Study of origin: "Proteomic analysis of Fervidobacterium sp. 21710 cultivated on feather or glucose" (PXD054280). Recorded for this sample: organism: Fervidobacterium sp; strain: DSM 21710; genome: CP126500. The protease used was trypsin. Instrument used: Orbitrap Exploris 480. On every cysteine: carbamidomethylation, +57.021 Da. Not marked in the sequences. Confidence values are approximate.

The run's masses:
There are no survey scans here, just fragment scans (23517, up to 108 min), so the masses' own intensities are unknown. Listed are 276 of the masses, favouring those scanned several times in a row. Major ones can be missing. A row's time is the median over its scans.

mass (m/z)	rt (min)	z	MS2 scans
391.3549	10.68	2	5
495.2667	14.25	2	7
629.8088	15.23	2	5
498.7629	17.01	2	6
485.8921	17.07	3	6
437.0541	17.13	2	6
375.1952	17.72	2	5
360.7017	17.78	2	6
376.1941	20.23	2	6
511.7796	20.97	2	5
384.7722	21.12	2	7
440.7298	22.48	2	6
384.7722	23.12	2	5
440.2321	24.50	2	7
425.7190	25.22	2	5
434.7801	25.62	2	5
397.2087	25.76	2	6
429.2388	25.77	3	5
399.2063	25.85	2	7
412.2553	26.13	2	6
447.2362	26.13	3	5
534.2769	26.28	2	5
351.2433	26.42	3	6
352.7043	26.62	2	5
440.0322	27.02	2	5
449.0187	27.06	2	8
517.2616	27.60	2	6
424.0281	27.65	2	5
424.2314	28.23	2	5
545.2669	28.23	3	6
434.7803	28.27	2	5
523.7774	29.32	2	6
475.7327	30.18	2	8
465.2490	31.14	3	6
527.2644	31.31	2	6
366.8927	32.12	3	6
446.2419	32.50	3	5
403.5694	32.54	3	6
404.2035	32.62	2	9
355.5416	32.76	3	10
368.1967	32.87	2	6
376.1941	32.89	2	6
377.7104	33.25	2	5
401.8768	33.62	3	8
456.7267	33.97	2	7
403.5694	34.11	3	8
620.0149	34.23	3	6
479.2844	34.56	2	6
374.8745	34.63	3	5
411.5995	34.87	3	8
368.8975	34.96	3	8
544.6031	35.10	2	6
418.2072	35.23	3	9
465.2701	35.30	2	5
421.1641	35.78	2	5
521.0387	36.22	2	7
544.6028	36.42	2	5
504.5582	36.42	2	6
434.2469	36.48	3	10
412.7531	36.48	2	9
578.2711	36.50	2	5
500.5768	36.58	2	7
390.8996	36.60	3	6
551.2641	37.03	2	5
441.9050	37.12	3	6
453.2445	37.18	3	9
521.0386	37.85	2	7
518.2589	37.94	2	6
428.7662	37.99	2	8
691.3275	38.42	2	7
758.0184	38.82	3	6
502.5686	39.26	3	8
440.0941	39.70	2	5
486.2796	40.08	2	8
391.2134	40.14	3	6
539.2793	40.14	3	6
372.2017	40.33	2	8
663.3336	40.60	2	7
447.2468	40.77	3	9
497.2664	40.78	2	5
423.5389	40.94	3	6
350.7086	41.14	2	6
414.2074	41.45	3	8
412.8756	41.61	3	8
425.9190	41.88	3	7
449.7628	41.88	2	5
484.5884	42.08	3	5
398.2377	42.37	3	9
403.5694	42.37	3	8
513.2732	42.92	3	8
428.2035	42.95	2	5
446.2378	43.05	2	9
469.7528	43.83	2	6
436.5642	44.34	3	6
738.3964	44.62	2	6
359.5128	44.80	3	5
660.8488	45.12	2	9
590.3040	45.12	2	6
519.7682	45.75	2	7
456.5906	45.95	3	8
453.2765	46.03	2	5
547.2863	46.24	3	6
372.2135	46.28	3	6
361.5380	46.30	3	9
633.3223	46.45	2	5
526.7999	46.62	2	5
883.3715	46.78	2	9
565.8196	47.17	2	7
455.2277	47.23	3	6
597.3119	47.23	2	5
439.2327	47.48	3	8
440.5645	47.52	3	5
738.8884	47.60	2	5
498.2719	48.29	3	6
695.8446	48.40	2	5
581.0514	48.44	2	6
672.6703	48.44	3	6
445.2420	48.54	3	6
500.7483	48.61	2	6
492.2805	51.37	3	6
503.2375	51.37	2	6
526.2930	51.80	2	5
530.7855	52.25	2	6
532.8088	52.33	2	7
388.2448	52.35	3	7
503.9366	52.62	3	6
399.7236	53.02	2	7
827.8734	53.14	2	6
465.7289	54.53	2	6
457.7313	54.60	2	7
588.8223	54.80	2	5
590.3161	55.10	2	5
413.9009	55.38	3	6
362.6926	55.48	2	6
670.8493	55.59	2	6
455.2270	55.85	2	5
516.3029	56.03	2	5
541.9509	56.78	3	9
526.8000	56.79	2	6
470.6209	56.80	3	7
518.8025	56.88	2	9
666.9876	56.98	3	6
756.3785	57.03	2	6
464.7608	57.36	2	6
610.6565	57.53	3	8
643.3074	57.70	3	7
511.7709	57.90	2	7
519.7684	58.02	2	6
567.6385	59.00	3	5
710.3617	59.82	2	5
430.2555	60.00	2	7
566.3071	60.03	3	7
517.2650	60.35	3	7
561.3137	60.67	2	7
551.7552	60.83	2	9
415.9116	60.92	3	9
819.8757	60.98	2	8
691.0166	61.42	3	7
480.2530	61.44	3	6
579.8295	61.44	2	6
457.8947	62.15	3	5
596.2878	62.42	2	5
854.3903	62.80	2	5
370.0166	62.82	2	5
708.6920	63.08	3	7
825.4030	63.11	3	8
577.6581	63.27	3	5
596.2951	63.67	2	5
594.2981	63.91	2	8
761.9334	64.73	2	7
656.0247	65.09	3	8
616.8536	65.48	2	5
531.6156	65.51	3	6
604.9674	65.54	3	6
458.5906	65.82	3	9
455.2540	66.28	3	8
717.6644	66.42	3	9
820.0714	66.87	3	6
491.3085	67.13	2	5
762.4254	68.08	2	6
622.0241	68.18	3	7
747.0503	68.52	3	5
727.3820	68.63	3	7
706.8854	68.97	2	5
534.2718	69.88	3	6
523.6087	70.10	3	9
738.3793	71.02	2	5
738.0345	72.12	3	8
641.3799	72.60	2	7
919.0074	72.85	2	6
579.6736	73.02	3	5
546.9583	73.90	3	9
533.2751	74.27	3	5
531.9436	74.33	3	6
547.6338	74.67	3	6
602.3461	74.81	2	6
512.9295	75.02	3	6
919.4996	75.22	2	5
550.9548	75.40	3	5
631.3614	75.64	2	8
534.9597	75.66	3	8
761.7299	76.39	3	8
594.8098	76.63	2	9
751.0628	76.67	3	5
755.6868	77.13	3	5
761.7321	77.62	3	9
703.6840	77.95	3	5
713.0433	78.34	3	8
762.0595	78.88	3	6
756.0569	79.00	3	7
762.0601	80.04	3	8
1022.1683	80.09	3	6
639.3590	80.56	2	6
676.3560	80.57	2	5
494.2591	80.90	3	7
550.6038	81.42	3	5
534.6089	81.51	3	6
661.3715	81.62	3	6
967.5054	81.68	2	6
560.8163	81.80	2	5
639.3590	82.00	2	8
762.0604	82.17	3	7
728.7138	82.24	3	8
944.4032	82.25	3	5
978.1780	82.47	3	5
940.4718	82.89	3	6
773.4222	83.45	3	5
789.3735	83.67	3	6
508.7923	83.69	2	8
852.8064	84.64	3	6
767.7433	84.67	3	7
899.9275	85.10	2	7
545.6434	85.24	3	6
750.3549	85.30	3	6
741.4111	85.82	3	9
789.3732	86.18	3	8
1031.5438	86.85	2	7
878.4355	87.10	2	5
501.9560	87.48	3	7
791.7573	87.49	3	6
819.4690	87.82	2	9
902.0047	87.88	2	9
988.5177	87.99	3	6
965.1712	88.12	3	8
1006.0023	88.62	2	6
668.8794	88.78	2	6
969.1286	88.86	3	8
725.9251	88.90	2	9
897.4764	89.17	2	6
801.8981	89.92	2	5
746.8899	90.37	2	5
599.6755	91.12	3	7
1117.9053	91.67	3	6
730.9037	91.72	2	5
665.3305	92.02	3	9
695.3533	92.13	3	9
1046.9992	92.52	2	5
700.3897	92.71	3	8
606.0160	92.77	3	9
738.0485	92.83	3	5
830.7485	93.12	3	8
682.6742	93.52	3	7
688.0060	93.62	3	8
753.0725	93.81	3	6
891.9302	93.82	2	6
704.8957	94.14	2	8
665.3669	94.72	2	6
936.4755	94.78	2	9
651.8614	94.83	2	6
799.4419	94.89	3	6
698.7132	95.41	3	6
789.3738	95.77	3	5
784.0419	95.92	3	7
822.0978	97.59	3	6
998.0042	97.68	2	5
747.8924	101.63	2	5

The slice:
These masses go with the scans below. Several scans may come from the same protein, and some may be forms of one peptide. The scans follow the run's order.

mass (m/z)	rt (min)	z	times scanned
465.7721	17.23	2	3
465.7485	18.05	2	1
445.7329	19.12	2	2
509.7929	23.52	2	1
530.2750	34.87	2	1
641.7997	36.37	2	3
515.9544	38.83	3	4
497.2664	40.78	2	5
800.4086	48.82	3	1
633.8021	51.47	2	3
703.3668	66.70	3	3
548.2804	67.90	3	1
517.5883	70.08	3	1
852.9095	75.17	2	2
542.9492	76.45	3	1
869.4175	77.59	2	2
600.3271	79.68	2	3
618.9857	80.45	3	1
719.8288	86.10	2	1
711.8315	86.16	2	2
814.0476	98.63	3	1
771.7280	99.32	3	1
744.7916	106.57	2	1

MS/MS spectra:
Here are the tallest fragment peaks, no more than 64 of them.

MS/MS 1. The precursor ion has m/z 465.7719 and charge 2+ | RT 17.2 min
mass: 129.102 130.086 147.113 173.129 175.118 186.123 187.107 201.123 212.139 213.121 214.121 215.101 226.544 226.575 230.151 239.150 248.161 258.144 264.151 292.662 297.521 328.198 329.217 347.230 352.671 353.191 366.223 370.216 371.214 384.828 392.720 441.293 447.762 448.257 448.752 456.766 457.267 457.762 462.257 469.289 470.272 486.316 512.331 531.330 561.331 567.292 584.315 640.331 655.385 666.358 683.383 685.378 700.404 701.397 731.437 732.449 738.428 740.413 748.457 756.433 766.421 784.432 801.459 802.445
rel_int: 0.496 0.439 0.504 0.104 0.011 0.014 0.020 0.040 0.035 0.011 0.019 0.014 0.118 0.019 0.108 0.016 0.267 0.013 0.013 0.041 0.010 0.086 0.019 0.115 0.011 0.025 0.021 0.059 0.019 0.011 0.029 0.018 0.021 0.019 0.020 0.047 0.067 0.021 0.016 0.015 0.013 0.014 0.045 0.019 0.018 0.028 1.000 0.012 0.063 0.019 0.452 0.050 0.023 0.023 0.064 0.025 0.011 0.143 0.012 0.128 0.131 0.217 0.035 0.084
Peak labels: {"129.102": "y1-H2O", "130.086": "y1-NH3", "147.113": "y1", "173.129": "int(VT-CO)", "186.123": "a3", "187.107": "int(VD-CO)", "201.123": "int(VT)", "214.121": "b3", "215.101": "int(VD)", "230.151": "y2-H2O", "248.161": "y2", "292.662": "b6^2", "329.217": "y3-H2O", "347.230": "y3", "353.191": "b4-NH3", "370.216": "b4", "392.720": "b8^2", "441.293": "a5", "456.766": "p-H2O^2", "462.257": "y4", "469.289": "b5", "470.272": "int(VRVD)", "567.292": "b6-NH3", "584.315": "b6", "655.385": "a7", "666.358": "b7-NH3", "683.383": "b7", "700.404": "y6-NH3", "756.433": "a8", "766.421": "b8-H2O", "784.432": "b8"}
Ranked matches:
  GGVRVDVTK | very high, 99%
Source protein: Glutamate dehydrogenase (ENU12_06320, A0A7V4FH03, Fervidobacterium pennivorans)

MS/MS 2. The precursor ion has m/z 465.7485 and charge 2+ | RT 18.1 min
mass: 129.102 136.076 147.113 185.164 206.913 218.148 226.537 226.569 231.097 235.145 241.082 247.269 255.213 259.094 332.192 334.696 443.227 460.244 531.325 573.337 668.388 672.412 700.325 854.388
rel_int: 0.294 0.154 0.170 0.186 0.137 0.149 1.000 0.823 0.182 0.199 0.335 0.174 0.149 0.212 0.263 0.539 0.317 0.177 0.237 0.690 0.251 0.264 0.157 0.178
Peak labels: {"129.102": "y1-H2O", "147.113": "y1", "218.148": "y2", "231.097": "a2", "241.082": "b2-H2O", "259.094": "b2", "332.192": "y3", "443.227": "y4-NH3", "460.244": "y4", "573.337": "y5", "672.412": "y6"}
Ranked matches:
  EEVIQNAK | very high, 99%
Source protein: Tyrosine--tRNA ligase (tyrS, A0A7V4KEN7, Fervidobacterium pennivorans)

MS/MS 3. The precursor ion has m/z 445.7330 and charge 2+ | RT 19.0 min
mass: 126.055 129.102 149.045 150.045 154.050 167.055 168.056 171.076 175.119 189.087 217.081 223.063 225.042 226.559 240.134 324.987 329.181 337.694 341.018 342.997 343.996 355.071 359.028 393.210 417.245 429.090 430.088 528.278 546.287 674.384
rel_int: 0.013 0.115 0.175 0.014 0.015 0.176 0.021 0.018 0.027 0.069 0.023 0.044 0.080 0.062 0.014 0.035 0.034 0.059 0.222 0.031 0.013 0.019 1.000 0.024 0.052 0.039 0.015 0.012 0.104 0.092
Peak labels: {"175.119": "y1", "189.087": "a2", "217.081": "b2", "329.181": "y5-NH3^2", "337.694": "y5^2", "393.210": "y6-H2O^2", "417.245": "y3", "528.278": "y4-H2O", "546.287": "y4", "674.384": "y5"}
Ranked matches:
  SEKELER | high, 95%
Source protein: Glutamate dehydrogenase (ENU12_06320, A0A7V4FH03, Fervidobacterium pennivorans)

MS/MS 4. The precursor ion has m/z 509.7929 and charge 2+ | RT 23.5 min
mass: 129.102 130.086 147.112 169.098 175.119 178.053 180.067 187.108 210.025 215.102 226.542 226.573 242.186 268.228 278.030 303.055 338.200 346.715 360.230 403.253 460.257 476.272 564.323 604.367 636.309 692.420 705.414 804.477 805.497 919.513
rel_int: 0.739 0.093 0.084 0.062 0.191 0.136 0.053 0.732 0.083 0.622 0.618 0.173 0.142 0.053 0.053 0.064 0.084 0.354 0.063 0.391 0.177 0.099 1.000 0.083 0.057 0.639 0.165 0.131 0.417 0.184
Peak labels: {"129.102": "y1-H2O", "130.086": "y1-NH3", "147.112": "y1", "187.108": "a2", "215.102": "b2", "460.257": "y8^2", "476.272": "y4", "604.367": "y5", "705.414": "y6", "804.477": "y7", "919.513": "y8"}
Ranked matches:
  VDVTKLSEK | very high, 99%
Source protein: Glutamate dehydrogenase (ENU12_06320, A0A7V4FH03, Fervidobacterium pennivorans)

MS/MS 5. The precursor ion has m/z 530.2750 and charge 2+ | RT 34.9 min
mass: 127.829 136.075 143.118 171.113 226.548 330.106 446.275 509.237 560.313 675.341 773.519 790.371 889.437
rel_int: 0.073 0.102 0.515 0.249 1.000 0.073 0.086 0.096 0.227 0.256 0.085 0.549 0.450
Peak labels: {"143.118": "a2", "171.113": "b2", "446.275": "y4", "560.313": "y5", "675.341": "y6", "790.371": "y7", "889.437": "y8"}
Ranked matches:
  GLVDDNGTIR | very high, 99%
Source protein: Capsule assembly protein Wzi (JM64_01835, A0A172T1L2, Fervidobacterium pennivorans)

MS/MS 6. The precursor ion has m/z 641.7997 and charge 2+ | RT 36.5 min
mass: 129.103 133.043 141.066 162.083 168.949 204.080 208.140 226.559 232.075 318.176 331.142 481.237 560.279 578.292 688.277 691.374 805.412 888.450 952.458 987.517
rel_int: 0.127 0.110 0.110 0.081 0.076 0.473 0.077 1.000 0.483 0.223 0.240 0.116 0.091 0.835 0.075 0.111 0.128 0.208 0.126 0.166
Peak labels: {"129.103": "y1-H2O", "133.043": "a1", "204.080": "a2", "232.075": "b2", "318.176": "y4", "331.142": "b3", "481.237": "y5", "578.292": "y6", "688.277": "b6-NH3", "691.374": "y7", "805.412": "y8", "888.450": "y9-CH4SO", "952.458": "y9", "987.517": "y10-CH4SO"}
Ranked matches:
  CAVM[+15.9949]NLPYGGGK | very high, 99%
Source protein: Glutamate dehydrogenase (ENU12_06320, A0A7V4FH03, Fervidobacterium pennivorans)

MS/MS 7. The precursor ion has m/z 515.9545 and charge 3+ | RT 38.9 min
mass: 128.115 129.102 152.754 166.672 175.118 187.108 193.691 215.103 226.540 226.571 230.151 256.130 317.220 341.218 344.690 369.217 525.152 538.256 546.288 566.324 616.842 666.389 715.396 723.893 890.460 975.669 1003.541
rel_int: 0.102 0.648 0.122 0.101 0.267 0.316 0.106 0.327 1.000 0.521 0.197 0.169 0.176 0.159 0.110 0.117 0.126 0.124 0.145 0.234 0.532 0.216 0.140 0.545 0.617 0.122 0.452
Relative to scan 4, this peptide measures about 527.27 Da heavier. Shared peaks include that scan's b2. Shifted by that mass, divided by the ion's charge: scan 4's y4 to 1003.541 (y8 here), y8^2 to 723.893 (y12^2 here).
Peak labels: {"175.118": "y1", "187.108": "a2", "215.103": "b2", "230.151": "int(TK)", "546.288": "y4", "566.324": "y9^2", "616.842": "y10^2", "666.389": "y11^2", "723.893": "y12^2", "890.460": "y7", "1003.541": "y8"}
Ranked matches:
  VDVTKLSEKELER | very high, 99%
Source protein: Glutamate dehydrogenase (ENU12_06320, A0A7V4FH03, Fervidobacterium pennivorans)

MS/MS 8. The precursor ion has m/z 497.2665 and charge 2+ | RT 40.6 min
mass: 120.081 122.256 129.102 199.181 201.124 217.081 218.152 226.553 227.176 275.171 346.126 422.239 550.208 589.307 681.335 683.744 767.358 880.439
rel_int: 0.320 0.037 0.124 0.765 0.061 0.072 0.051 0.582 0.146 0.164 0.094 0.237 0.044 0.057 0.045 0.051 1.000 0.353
Peak labels: {"120.081": "F immonium", "129.102": "y1-H2O", "199.181": "a2", "201.124": "y2-NH3", "217.081": "int(SE)", "218.152": "y2", "227.176": "b2", "275.171": "y3", "346.126": "int(SEE)", "422.239": "y4", "767.358": "y7", "880.439": "y8"}
Ranked matches:
  ILSEEFGAK | very high, 99%
Source protein: Glutamate dehydrogenase (ENU12_06320, A0A7V4FH03, Fervidobacterium pennivorans)

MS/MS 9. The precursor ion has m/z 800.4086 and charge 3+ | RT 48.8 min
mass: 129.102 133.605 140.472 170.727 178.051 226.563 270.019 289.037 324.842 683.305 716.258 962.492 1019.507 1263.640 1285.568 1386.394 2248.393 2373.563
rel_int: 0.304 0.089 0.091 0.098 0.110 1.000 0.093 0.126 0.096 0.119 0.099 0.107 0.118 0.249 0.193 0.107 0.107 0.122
Peak labels: {"129.102": "y1-H2O", "962.492": "y8", "1019.507": "y9", "1263.640": "y11"}
Ranked matches:
  M[+15.9949]KLSTM[+15.9949]GNLKPFGPLYENAQK | low, 60%
  none of these | low, 40%
Source protein: Glutamate dehydrogenase (ENU12_06320, A0A7V4FH03, Fervidobacterium pennivorans), if the peptide is right

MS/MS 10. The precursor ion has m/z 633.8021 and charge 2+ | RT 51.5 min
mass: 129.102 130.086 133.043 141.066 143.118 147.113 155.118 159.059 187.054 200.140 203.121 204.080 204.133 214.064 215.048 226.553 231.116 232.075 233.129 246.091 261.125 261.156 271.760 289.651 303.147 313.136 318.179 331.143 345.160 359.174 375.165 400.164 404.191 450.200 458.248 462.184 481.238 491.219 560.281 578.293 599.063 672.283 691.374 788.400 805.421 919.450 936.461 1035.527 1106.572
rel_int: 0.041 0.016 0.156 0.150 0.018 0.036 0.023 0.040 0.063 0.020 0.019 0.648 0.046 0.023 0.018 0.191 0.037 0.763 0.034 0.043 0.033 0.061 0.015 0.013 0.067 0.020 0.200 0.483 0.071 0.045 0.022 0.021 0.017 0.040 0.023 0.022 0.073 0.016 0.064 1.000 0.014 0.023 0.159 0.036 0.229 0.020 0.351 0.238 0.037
Against scan 6, the neutral mass is about 16.00 Da lighter. Recurring here: scan 6's b2, b3, y4, y5, y6, y7 and y8. Shifted by that mass: that scan's y9 to 936.461.
Peak labels: {"129.102": "y1-H2O", "130.086": "y1-NH3", "133.043": "a1", "147.113": "y1", "203.121": "int(VM-CO)", "204.080": "a2", "204.133": "y2", "214.064": "b2-H2O", "231.116": "int(VM)", "232.075": "b2", "233.129": "int(PY-CO)", "246.091": "int(MN)", "261.125": "int(PY)", "261.156": "y3", "289.651": "y6^2", "303.147": "a3", "313.136": "b3-H2O", "318.179": "y4", "331.143": "b3", "345.160": "int(VMN)", "359.174": "int(MNL)", "375.165": "int(PYGG)", "462.184": "b4", "481.238": "y5", "578.293": "y6", "672.283": "b6-NH3", "691.374": "y7", "788.400": "y8-NH3", "805.421": "y8", "936.461": "y9", "1035.527": "y10", "1106.572": "y11"}
Ranked matches:
  CAVMNLPYGGGK | very high, 99%
Source protein: Glutamate dehydrogenase (ENU12_06320, A0A7V4FH03, Fervidobacterium pennivorans)

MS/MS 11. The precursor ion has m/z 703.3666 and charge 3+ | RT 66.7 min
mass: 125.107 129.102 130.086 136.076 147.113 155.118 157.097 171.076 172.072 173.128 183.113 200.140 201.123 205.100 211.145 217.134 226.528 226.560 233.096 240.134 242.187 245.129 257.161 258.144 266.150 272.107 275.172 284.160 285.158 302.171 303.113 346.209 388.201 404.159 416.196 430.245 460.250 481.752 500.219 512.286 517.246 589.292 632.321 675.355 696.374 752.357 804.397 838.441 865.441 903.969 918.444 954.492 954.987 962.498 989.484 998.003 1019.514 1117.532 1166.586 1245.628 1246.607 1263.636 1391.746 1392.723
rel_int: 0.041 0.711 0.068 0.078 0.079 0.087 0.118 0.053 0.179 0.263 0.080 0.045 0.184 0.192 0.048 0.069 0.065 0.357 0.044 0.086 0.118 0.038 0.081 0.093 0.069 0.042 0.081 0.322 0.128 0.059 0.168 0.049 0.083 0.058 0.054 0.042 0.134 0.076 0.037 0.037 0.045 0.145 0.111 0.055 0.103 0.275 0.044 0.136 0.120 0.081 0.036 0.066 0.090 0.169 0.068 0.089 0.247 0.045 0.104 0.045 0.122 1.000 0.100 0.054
Peak labels: {"129.102": "y1-H2O", "130.086": "y1-NH3", "136.076": "Y immonium", "147.113": "y1", "172.072": "int(GN)", "173.128": "a2", "183.113": "b2-H2O", "201.123": "b2", "205.100": "int(TM-CO)", "211.145": "int(PL)", "217.134": "int(PF-CO)", "233.096": "int(TM)", "242.187": "int(LK)", "245.129": "int(PF)", "257.161": "y2-H2O", "258.144": "y2-NH3", "275.172": "y2", "284.160": "b3-H2O", "285.158": "int(GNL)", "302.171": "b3", "303.113": "int(MGN)", "346.209": "y3", "404.159": "int(TMGN)", "416.196": "int(MGNL)", "430.245": "int(KPFG)", "460.250": "y4", "481.752": "y8^2", "512.286": "int(PFGPL)", "589.292": "y5", "632.321": "y11^2", "675.355": "int(PFGPLY)", "696.374": "y12^2", "752.357": "y6", "838.441": "y15^2", "865.441": "y7", "903.969": "y16^2", "954.492": "y17^2", "954.987": "y17^2 13C", "962.498": "y8", "989.484": "y18-NH3^2", "998.003": "y18^2", "1019.514": "y9", "1166.586": "y10", "1245.628": "y11-H2O", "1246.607": "y11-NH3", "1263.636": "y11", "1391.746": "y12"}
Ranked matches:
  LSTMGNLKPFGPLYENAQK | very high, 99%
Source protein: Glutamate dehydrogenase (ENU12_06320, A0A7V4FH03, Fervidobacterium pennivorans)

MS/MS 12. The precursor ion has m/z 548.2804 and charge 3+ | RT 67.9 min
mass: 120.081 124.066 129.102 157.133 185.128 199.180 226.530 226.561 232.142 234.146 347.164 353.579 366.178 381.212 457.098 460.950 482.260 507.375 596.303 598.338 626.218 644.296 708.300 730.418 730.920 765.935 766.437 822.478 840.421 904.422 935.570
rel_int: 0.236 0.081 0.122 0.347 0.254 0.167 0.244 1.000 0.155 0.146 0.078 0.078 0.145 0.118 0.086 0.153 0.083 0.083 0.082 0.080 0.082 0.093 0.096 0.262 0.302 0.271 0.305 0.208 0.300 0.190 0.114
Peak labels: {"120.081": "F immonium", "199.180": "a2", "232.142": "y2", "347.164": "y3", "644.296": "y6-CH4SO", "708.300": "y6", "840.421": "y8-CH4SO", "904.422": "y8"}
Ranked matches:
  ILEVHFPVVM[+15.9949]DDGR | high, 90%
Source protein: Glutamate dehydrogenase (ENU12_06320, A0A7V4FH03, Fervidobacterium pennivorans)

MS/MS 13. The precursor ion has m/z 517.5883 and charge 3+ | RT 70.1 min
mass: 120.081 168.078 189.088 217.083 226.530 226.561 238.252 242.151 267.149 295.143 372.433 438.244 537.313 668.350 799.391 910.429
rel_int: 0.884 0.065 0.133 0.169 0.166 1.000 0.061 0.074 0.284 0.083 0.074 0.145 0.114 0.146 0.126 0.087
Peak labels: {"120.081": "F immonium", "189.088": "int(SE-CO)", "217.083": "int(SE)", "242.151": "int(IQ)", "267.149": "a2", "295.143": "b2", "438.244": "y4", "537.313": "y5", "668.350": "y6", "799.391": "y7", "910.429": "y8-NH3"}
Ranked matches:
  FFSEIQMMVGPHK | high, 90%
Source protein: a variant or close relative of Glutamate dehydrogenase (ENU12_06320, A0A7V4FH03, Fervidobacterium pennivorans)

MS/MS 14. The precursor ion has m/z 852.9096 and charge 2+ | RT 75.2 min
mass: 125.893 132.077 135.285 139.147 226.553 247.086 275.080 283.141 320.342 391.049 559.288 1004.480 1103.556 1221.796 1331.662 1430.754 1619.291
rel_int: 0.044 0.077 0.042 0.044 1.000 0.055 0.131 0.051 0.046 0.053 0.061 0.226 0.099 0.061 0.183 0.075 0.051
Peak labels: {"247.086": "a2", "275.080": "b2", "1004.480": "y8", "1103.556": "y9", "1331.662": "y11", "1430.754": "y12"}
Ranked matches:
  NCVDLVSEEELLER | high, 90%
Source protein: Tyrosine--tRNA ligase (tyrS, A0A7V4KEN7, Fervidobacterium pennivorans)

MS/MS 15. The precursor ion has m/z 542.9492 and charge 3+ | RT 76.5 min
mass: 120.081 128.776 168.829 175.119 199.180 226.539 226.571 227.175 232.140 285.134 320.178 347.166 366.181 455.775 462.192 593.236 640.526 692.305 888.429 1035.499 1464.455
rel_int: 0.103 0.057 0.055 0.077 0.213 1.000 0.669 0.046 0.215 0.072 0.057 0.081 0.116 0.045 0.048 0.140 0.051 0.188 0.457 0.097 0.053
Relative to scan 12, the neutral mass is about 15.99 Da lighter. The peaks in common include that scan's y2 and y3. Shifted by that mass: that scan's y6 to 692.305, y8 to 888.429.
Peak labels: {"120.081": "F immonium", "175.119": "y1", "199.180": "a2", "227.175": "b2", "232.140": "y2", "285.134": "int(HF)", "347.166": "y3", "462.192": "y4", "593.236": "y5", "692.305": "y6", "888.429": "y8", "1035.499": "y9"}
Ranked matches:
  ILEVHFPVVMDDGR | very high, 99%
Source protein: Glutamate dehydrogenase (ENU12_06320, A0A7V4FH03, Fervidobacterium pennivorans)

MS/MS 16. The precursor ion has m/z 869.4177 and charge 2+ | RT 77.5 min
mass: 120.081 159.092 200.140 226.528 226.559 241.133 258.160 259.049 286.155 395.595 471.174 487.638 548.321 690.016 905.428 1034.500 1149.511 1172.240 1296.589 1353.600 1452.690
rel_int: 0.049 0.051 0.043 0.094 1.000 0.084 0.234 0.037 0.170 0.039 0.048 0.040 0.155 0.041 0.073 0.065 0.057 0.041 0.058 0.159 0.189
Peak labels: {"120.081": "F immonium", "159.092": "W immonium", "258.160": "a2", "286.155": "b2", "548.321": "y4", "1034.500": "y8", "1149.511": "y9", "1296.589": "y10", "1353.600": "y11", "1452.690": "y12"}
Ranked matches:
  WVVGFDENNEPIYR | high, 90%
Source protein: DUF1659 domain-containing protein (ENT78_00940, A0A7V4KBN6, Fervidobacterium pennivorans)

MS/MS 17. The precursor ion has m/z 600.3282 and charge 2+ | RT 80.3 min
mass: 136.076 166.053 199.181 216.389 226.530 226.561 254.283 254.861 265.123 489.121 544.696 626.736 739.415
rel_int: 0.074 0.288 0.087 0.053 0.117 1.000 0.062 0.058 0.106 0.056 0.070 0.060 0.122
Peak labels: {"166.053": "y1", "199.181": "a2", "265.123": "y2", "739.415": "b6"}
Ranked matches:
  ILEVHFPVVM[+15.9949] | high, 85%
  none of these | very low, 15%
Source protein: Glutamate dehydrogenase (ENU12_06320, A0A7V4FH03, Fervidobacterium pennivorans)

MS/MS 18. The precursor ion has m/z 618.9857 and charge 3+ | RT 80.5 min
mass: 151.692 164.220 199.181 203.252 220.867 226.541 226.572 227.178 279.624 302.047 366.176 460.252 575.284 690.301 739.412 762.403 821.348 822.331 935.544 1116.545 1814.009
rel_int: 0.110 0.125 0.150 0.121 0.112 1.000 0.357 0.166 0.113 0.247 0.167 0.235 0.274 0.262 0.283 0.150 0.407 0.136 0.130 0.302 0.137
Relative to scan 15, this peptide measures about 228.11 Da heavier. Shared peaks include that scan's b2. Moved by the same mass: scan 15's y2 to 460.252 (y4 here), y3 to 575.284 (y5 here), y4 to 690.301 (y6 here), y5 to 821.348 (y7 here), y8 to 1116.545 (y10 here).
Peak labels: {"199.181": "a2", "227.178": "b2", "279.624": "y5-NH3^2", "366.176": "int(EVH)", "460.252": "y4", "575.284": "y5", "690.301": "y6", "739.412": "b6", "821.348": "y7", "935.544": "b8", "1116.545": "y10"}
Ranked matches:
  ILEVHFPVVMDDGRVE | high, 90%
Source protein: Glutamate dehydrogenase (ENU12_06320, A0A7V4FH03, Fervidobacterium pennivorans)

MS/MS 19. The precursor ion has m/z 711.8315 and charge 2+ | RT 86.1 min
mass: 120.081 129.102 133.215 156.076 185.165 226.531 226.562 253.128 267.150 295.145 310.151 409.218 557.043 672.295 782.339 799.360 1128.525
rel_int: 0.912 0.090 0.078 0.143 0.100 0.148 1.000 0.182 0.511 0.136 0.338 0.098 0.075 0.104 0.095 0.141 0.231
Against scan 13, the neutral mass is about 128.09 Da lighter. Recurring here: scan 13's b2. Shifted by that mass: scan 13's y4 to 310.151 (y3 here), y5 to 409.218 (y4 here).
Peak labels: {"120.081": "F immonium", "156.076": "y1", "253.128": "y2", "267.150": "a2", "295.145": "b2", "310.151": "y3", "409.218": "y4", "782.339": "y7-NH3", "799.360": "y7", "1128.525": "y10"}
Ranked matches:
  FFSEIQMMVGPH | very high, 99%
Source protein: a variant or close relative of Glutamate dehydrogenase (ENU12_06320, A0A7V4FH03, Fervidobacterium pennivorans)

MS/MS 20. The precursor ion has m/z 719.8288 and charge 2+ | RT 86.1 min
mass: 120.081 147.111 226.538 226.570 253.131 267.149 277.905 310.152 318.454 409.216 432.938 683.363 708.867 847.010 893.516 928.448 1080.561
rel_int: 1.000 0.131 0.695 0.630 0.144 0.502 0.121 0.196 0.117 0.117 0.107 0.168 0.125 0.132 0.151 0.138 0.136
Peak labels: {"120.081": "F immonium", "253.131": "y2", "267.149": "a2", "310.152": "y3", "409.216": "y4", "928.448": "y8"}
Ranked matches:
  FFSEIQM[+15.9949]MVGPH | low, 45%
  FFSEIQMM[+15.9949]VGPH | very low, 35%
  none of these | very low, 20%
These differ only in where the modification sits.
Source protein: a variant or close relative of Glutamate dehydrogenase (ENU12_06320, A0A7V4FH03, Fervidobacterium pennivorans)

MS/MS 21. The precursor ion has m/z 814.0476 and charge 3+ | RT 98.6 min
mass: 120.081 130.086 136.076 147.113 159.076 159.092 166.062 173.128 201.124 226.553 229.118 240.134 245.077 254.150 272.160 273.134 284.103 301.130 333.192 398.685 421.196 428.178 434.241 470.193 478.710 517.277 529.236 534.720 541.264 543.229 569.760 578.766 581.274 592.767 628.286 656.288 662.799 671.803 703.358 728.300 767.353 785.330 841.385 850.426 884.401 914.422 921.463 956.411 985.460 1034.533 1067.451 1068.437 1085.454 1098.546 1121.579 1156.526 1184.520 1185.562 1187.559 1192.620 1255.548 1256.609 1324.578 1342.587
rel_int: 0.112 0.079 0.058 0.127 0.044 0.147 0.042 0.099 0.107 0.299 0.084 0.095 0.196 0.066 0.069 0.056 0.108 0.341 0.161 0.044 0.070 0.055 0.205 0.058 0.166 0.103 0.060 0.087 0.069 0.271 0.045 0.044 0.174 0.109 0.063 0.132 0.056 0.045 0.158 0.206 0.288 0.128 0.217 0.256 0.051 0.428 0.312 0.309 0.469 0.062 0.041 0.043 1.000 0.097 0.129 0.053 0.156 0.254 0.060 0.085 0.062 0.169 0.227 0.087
Peak labels: {"120.081": "F immonium", "130.086": "y1-NH3", "136.076": "Y immonium", "147.113": "y1", "159.076": "int(AS)", "159.092": "W immonium", "173.128": "int(SL-CO)", "201.124": "int(SL)", "229.118": "int(LD)", "245.077": "int(DE)", "254.150": "int(ASL-H2O)", "272.160": "int(ASL)", "273.134": "a2", "301.130": "b2", "333.192": "y2", "421.196": "b7^2", "428.178": "int(PDTN)", "434.241": "y3", "470.193": "b8-NH3^2", "478.710": "b8^2", "517.277": "y4-CH4SO", "534.720": "b9-NH3^2", "541.264": "y8-NH3^2", "543.229": "b9^2", "581.274": "y4", "592.767": "b10^2", "628.286": "b11^2", "656.288": "int(PDTNLD)", "662.799": "b12-H2O^2", "671.803": "b12^2", "703.358": "y5-CH4SO", "728.300": "b6", "767.353": "y5", "841.385": "b7", "850.426": "y6-CH4SO", "914.422": "y6", "921.463": "y7-CH4SO", "956.411": "b8", "985.460": "y7", "1067.451": "b9-H2O", "1068.437": "b9-NH3", "1085.454": "b9", "1098.546": "y8", "1121.579": "y9-CH4SO", "1156.526": "a10", "1184.520": "b10", "1192.620": "y10-CH4SO", "1255.548": "b11", "1256.609": "y10", "1324.578": "b12-H2O", "1342.587": "b12"}
Ranked matches:
  YHPDTNLDEVASLAFWM[+15.9949]TWK | very high, 99%
Source protein: Glutamate dehydrogenase (ENU12_06320, A0A7V4FH03, Fervidobacterium pennivorans)

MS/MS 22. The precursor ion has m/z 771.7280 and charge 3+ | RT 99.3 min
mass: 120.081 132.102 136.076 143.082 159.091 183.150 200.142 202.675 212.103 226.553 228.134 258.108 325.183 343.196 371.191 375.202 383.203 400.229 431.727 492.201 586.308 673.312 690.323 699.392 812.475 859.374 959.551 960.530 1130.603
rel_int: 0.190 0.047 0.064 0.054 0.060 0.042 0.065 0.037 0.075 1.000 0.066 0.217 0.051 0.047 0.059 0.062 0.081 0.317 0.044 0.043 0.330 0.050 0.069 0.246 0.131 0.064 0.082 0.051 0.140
Peak labels: {"120.081": "F immonium", "143.082": "b2", "159.091": "W immonium", "212.103": "int(PN)", "228.134": "int(NI)", "258.108": "b3", "325.183": "int(PNI)", "343.196": "a4", "371.191": "b4", "375.202": "int(NFL)", "383.203": "y3-NH3", "400.229": "y3", "586.308": "y4", "699.392": "y5", "812.475": "y6", "959.551": "y7", "1130.603": "y9"}
Ranked matches:
  AADLMELDPNIGNFLLWPQR | very high, 99%
Source protein: Glutamate dehydrogenase (ENU12_06320, A0A7V4FH03, Fervidobacterium pennivorans)

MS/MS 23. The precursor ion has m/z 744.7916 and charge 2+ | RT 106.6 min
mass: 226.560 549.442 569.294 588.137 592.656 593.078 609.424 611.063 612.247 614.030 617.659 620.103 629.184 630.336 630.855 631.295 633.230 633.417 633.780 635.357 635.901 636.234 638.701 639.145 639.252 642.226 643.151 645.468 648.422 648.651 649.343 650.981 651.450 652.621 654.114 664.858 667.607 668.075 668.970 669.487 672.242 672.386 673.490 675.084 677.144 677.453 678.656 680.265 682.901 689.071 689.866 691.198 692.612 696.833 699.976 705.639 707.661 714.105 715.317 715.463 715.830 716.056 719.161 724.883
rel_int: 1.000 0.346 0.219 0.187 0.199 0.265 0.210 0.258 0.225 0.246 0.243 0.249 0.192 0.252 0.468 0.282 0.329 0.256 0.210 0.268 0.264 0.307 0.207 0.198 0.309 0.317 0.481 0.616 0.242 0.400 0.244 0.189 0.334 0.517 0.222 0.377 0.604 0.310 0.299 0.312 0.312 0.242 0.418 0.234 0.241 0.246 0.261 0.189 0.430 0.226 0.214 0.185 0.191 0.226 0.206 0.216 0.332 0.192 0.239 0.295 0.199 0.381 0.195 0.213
Peak labels: none
Ranked matches: no confident match

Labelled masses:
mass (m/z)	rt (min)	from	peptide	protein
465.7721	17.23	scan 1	GGVRVDVTK	Glutamate dehydrogenase (A0A7V4FH03)
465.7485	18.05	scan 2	EEVIQNAK	tyrS
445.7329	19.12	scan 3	SEKELER	Glutamate dehydrogenase (A0A7V4FH03)
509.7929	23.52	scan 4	VDVTKLSEK	Glutamate dehydrogenase (A0A7V4FH03)
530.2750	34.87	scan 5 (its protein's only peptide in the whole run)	GLVDDNGTIR	Capsule assembly protein Wzi (A0A172T1L2) (rests on one peptide)
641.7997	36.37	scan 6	CAVM[+15.9949]NLPYGGGK	Glutamate dehydrogenase (A0A7V4FH03)
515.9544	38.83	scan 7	VDVTKLSEKELER	Glutamate dehydrogenase (A0A7V4FH03)
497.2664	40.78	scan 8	ILSEEFGAK	Glutamate dehydrogenase (A0A7V4FH03)
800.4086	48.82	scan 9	M[+15.9949]KLSTM[+15.9949]GNLKPFGPLYENAQK (uncertain)	Glutamate dehydrogenase (A0A7V4FH03), if the peptide is right
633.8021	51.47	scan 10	CAVMNLPYGGGK	Glutamate dehydrogenase (A0A7V4FH03)
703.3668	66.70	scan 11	LSTMGNLKPFGPLYENAQK	Glutamate dehydrogenase (A0A7V4FH03)
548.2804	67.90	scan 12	ILEVHFPVVM[+15.9949]DDGR	Glutamate dehydrogenase (A0A7V4FH03)
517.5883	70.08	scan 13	FFSEIQMMVGPHK	a variant or close relative of Glutamate dehydrogenase (A0A7V4FH03)
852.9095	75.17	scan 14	NCVDLVSEEELLER	tyrS
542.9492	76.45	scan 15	ILEVHFPVVMDDGR	Glutamate dehydrogenase (A0A7V4FH03)
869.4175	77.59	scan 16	WVVGFDENNEPIYR	DUF1659 domain-containing protein (A0A7V4KBN6)
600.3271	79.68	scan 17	ILEVHFPVVM[+15.9949]	Glutamate dehydrogenase (A0A7V4FH03)
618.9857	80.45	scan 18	ILEVHFPVVMDDGRVE	Glutamate dehydrogenase (A0A7V4FH03)
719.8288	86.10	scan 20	FFSEIQM[+15.9949]MVGPH (site uncertain)	a variant or close relative of Glutamate dehydrogenase (A0A7V4FH03)
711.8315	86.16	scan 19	FFSEIQMMVGPH	a variant or close relative of Glutamate dehydrogenase (A0A7V4FH03)
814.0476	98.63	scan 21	YHPDTNLDEVASLAFWM[+15.9949]TWK	Glutamate dehydrogenase (A0A7V4FH03)
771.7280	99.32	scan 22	AADLMELDPNIGNFLLWPQR	Glutamate dehydrogenase (A0A7V4FH03)
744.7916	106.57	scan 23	unknown	-

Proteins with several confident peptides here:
- Scans 1, 3, 4, 6, 7, 8, 10, 11, 12, 13, 15, 17, 18, 19, 20, 21 and 22: 14 peptides of Glutamate dehydrogenase (ENU12_06320, A0A7V4FH03, Fervidobacterium pennivorans) or of its close relatives. Scan 9 may belong here too.
- Scans 2 and 14: 2 peptides of Tyrosine--tRNA ligase (tyrS, A0A7V4KEN7, Fervidobacterium pennivorans). These scans cover residues 18-31 and 99-106 of its 404 residues.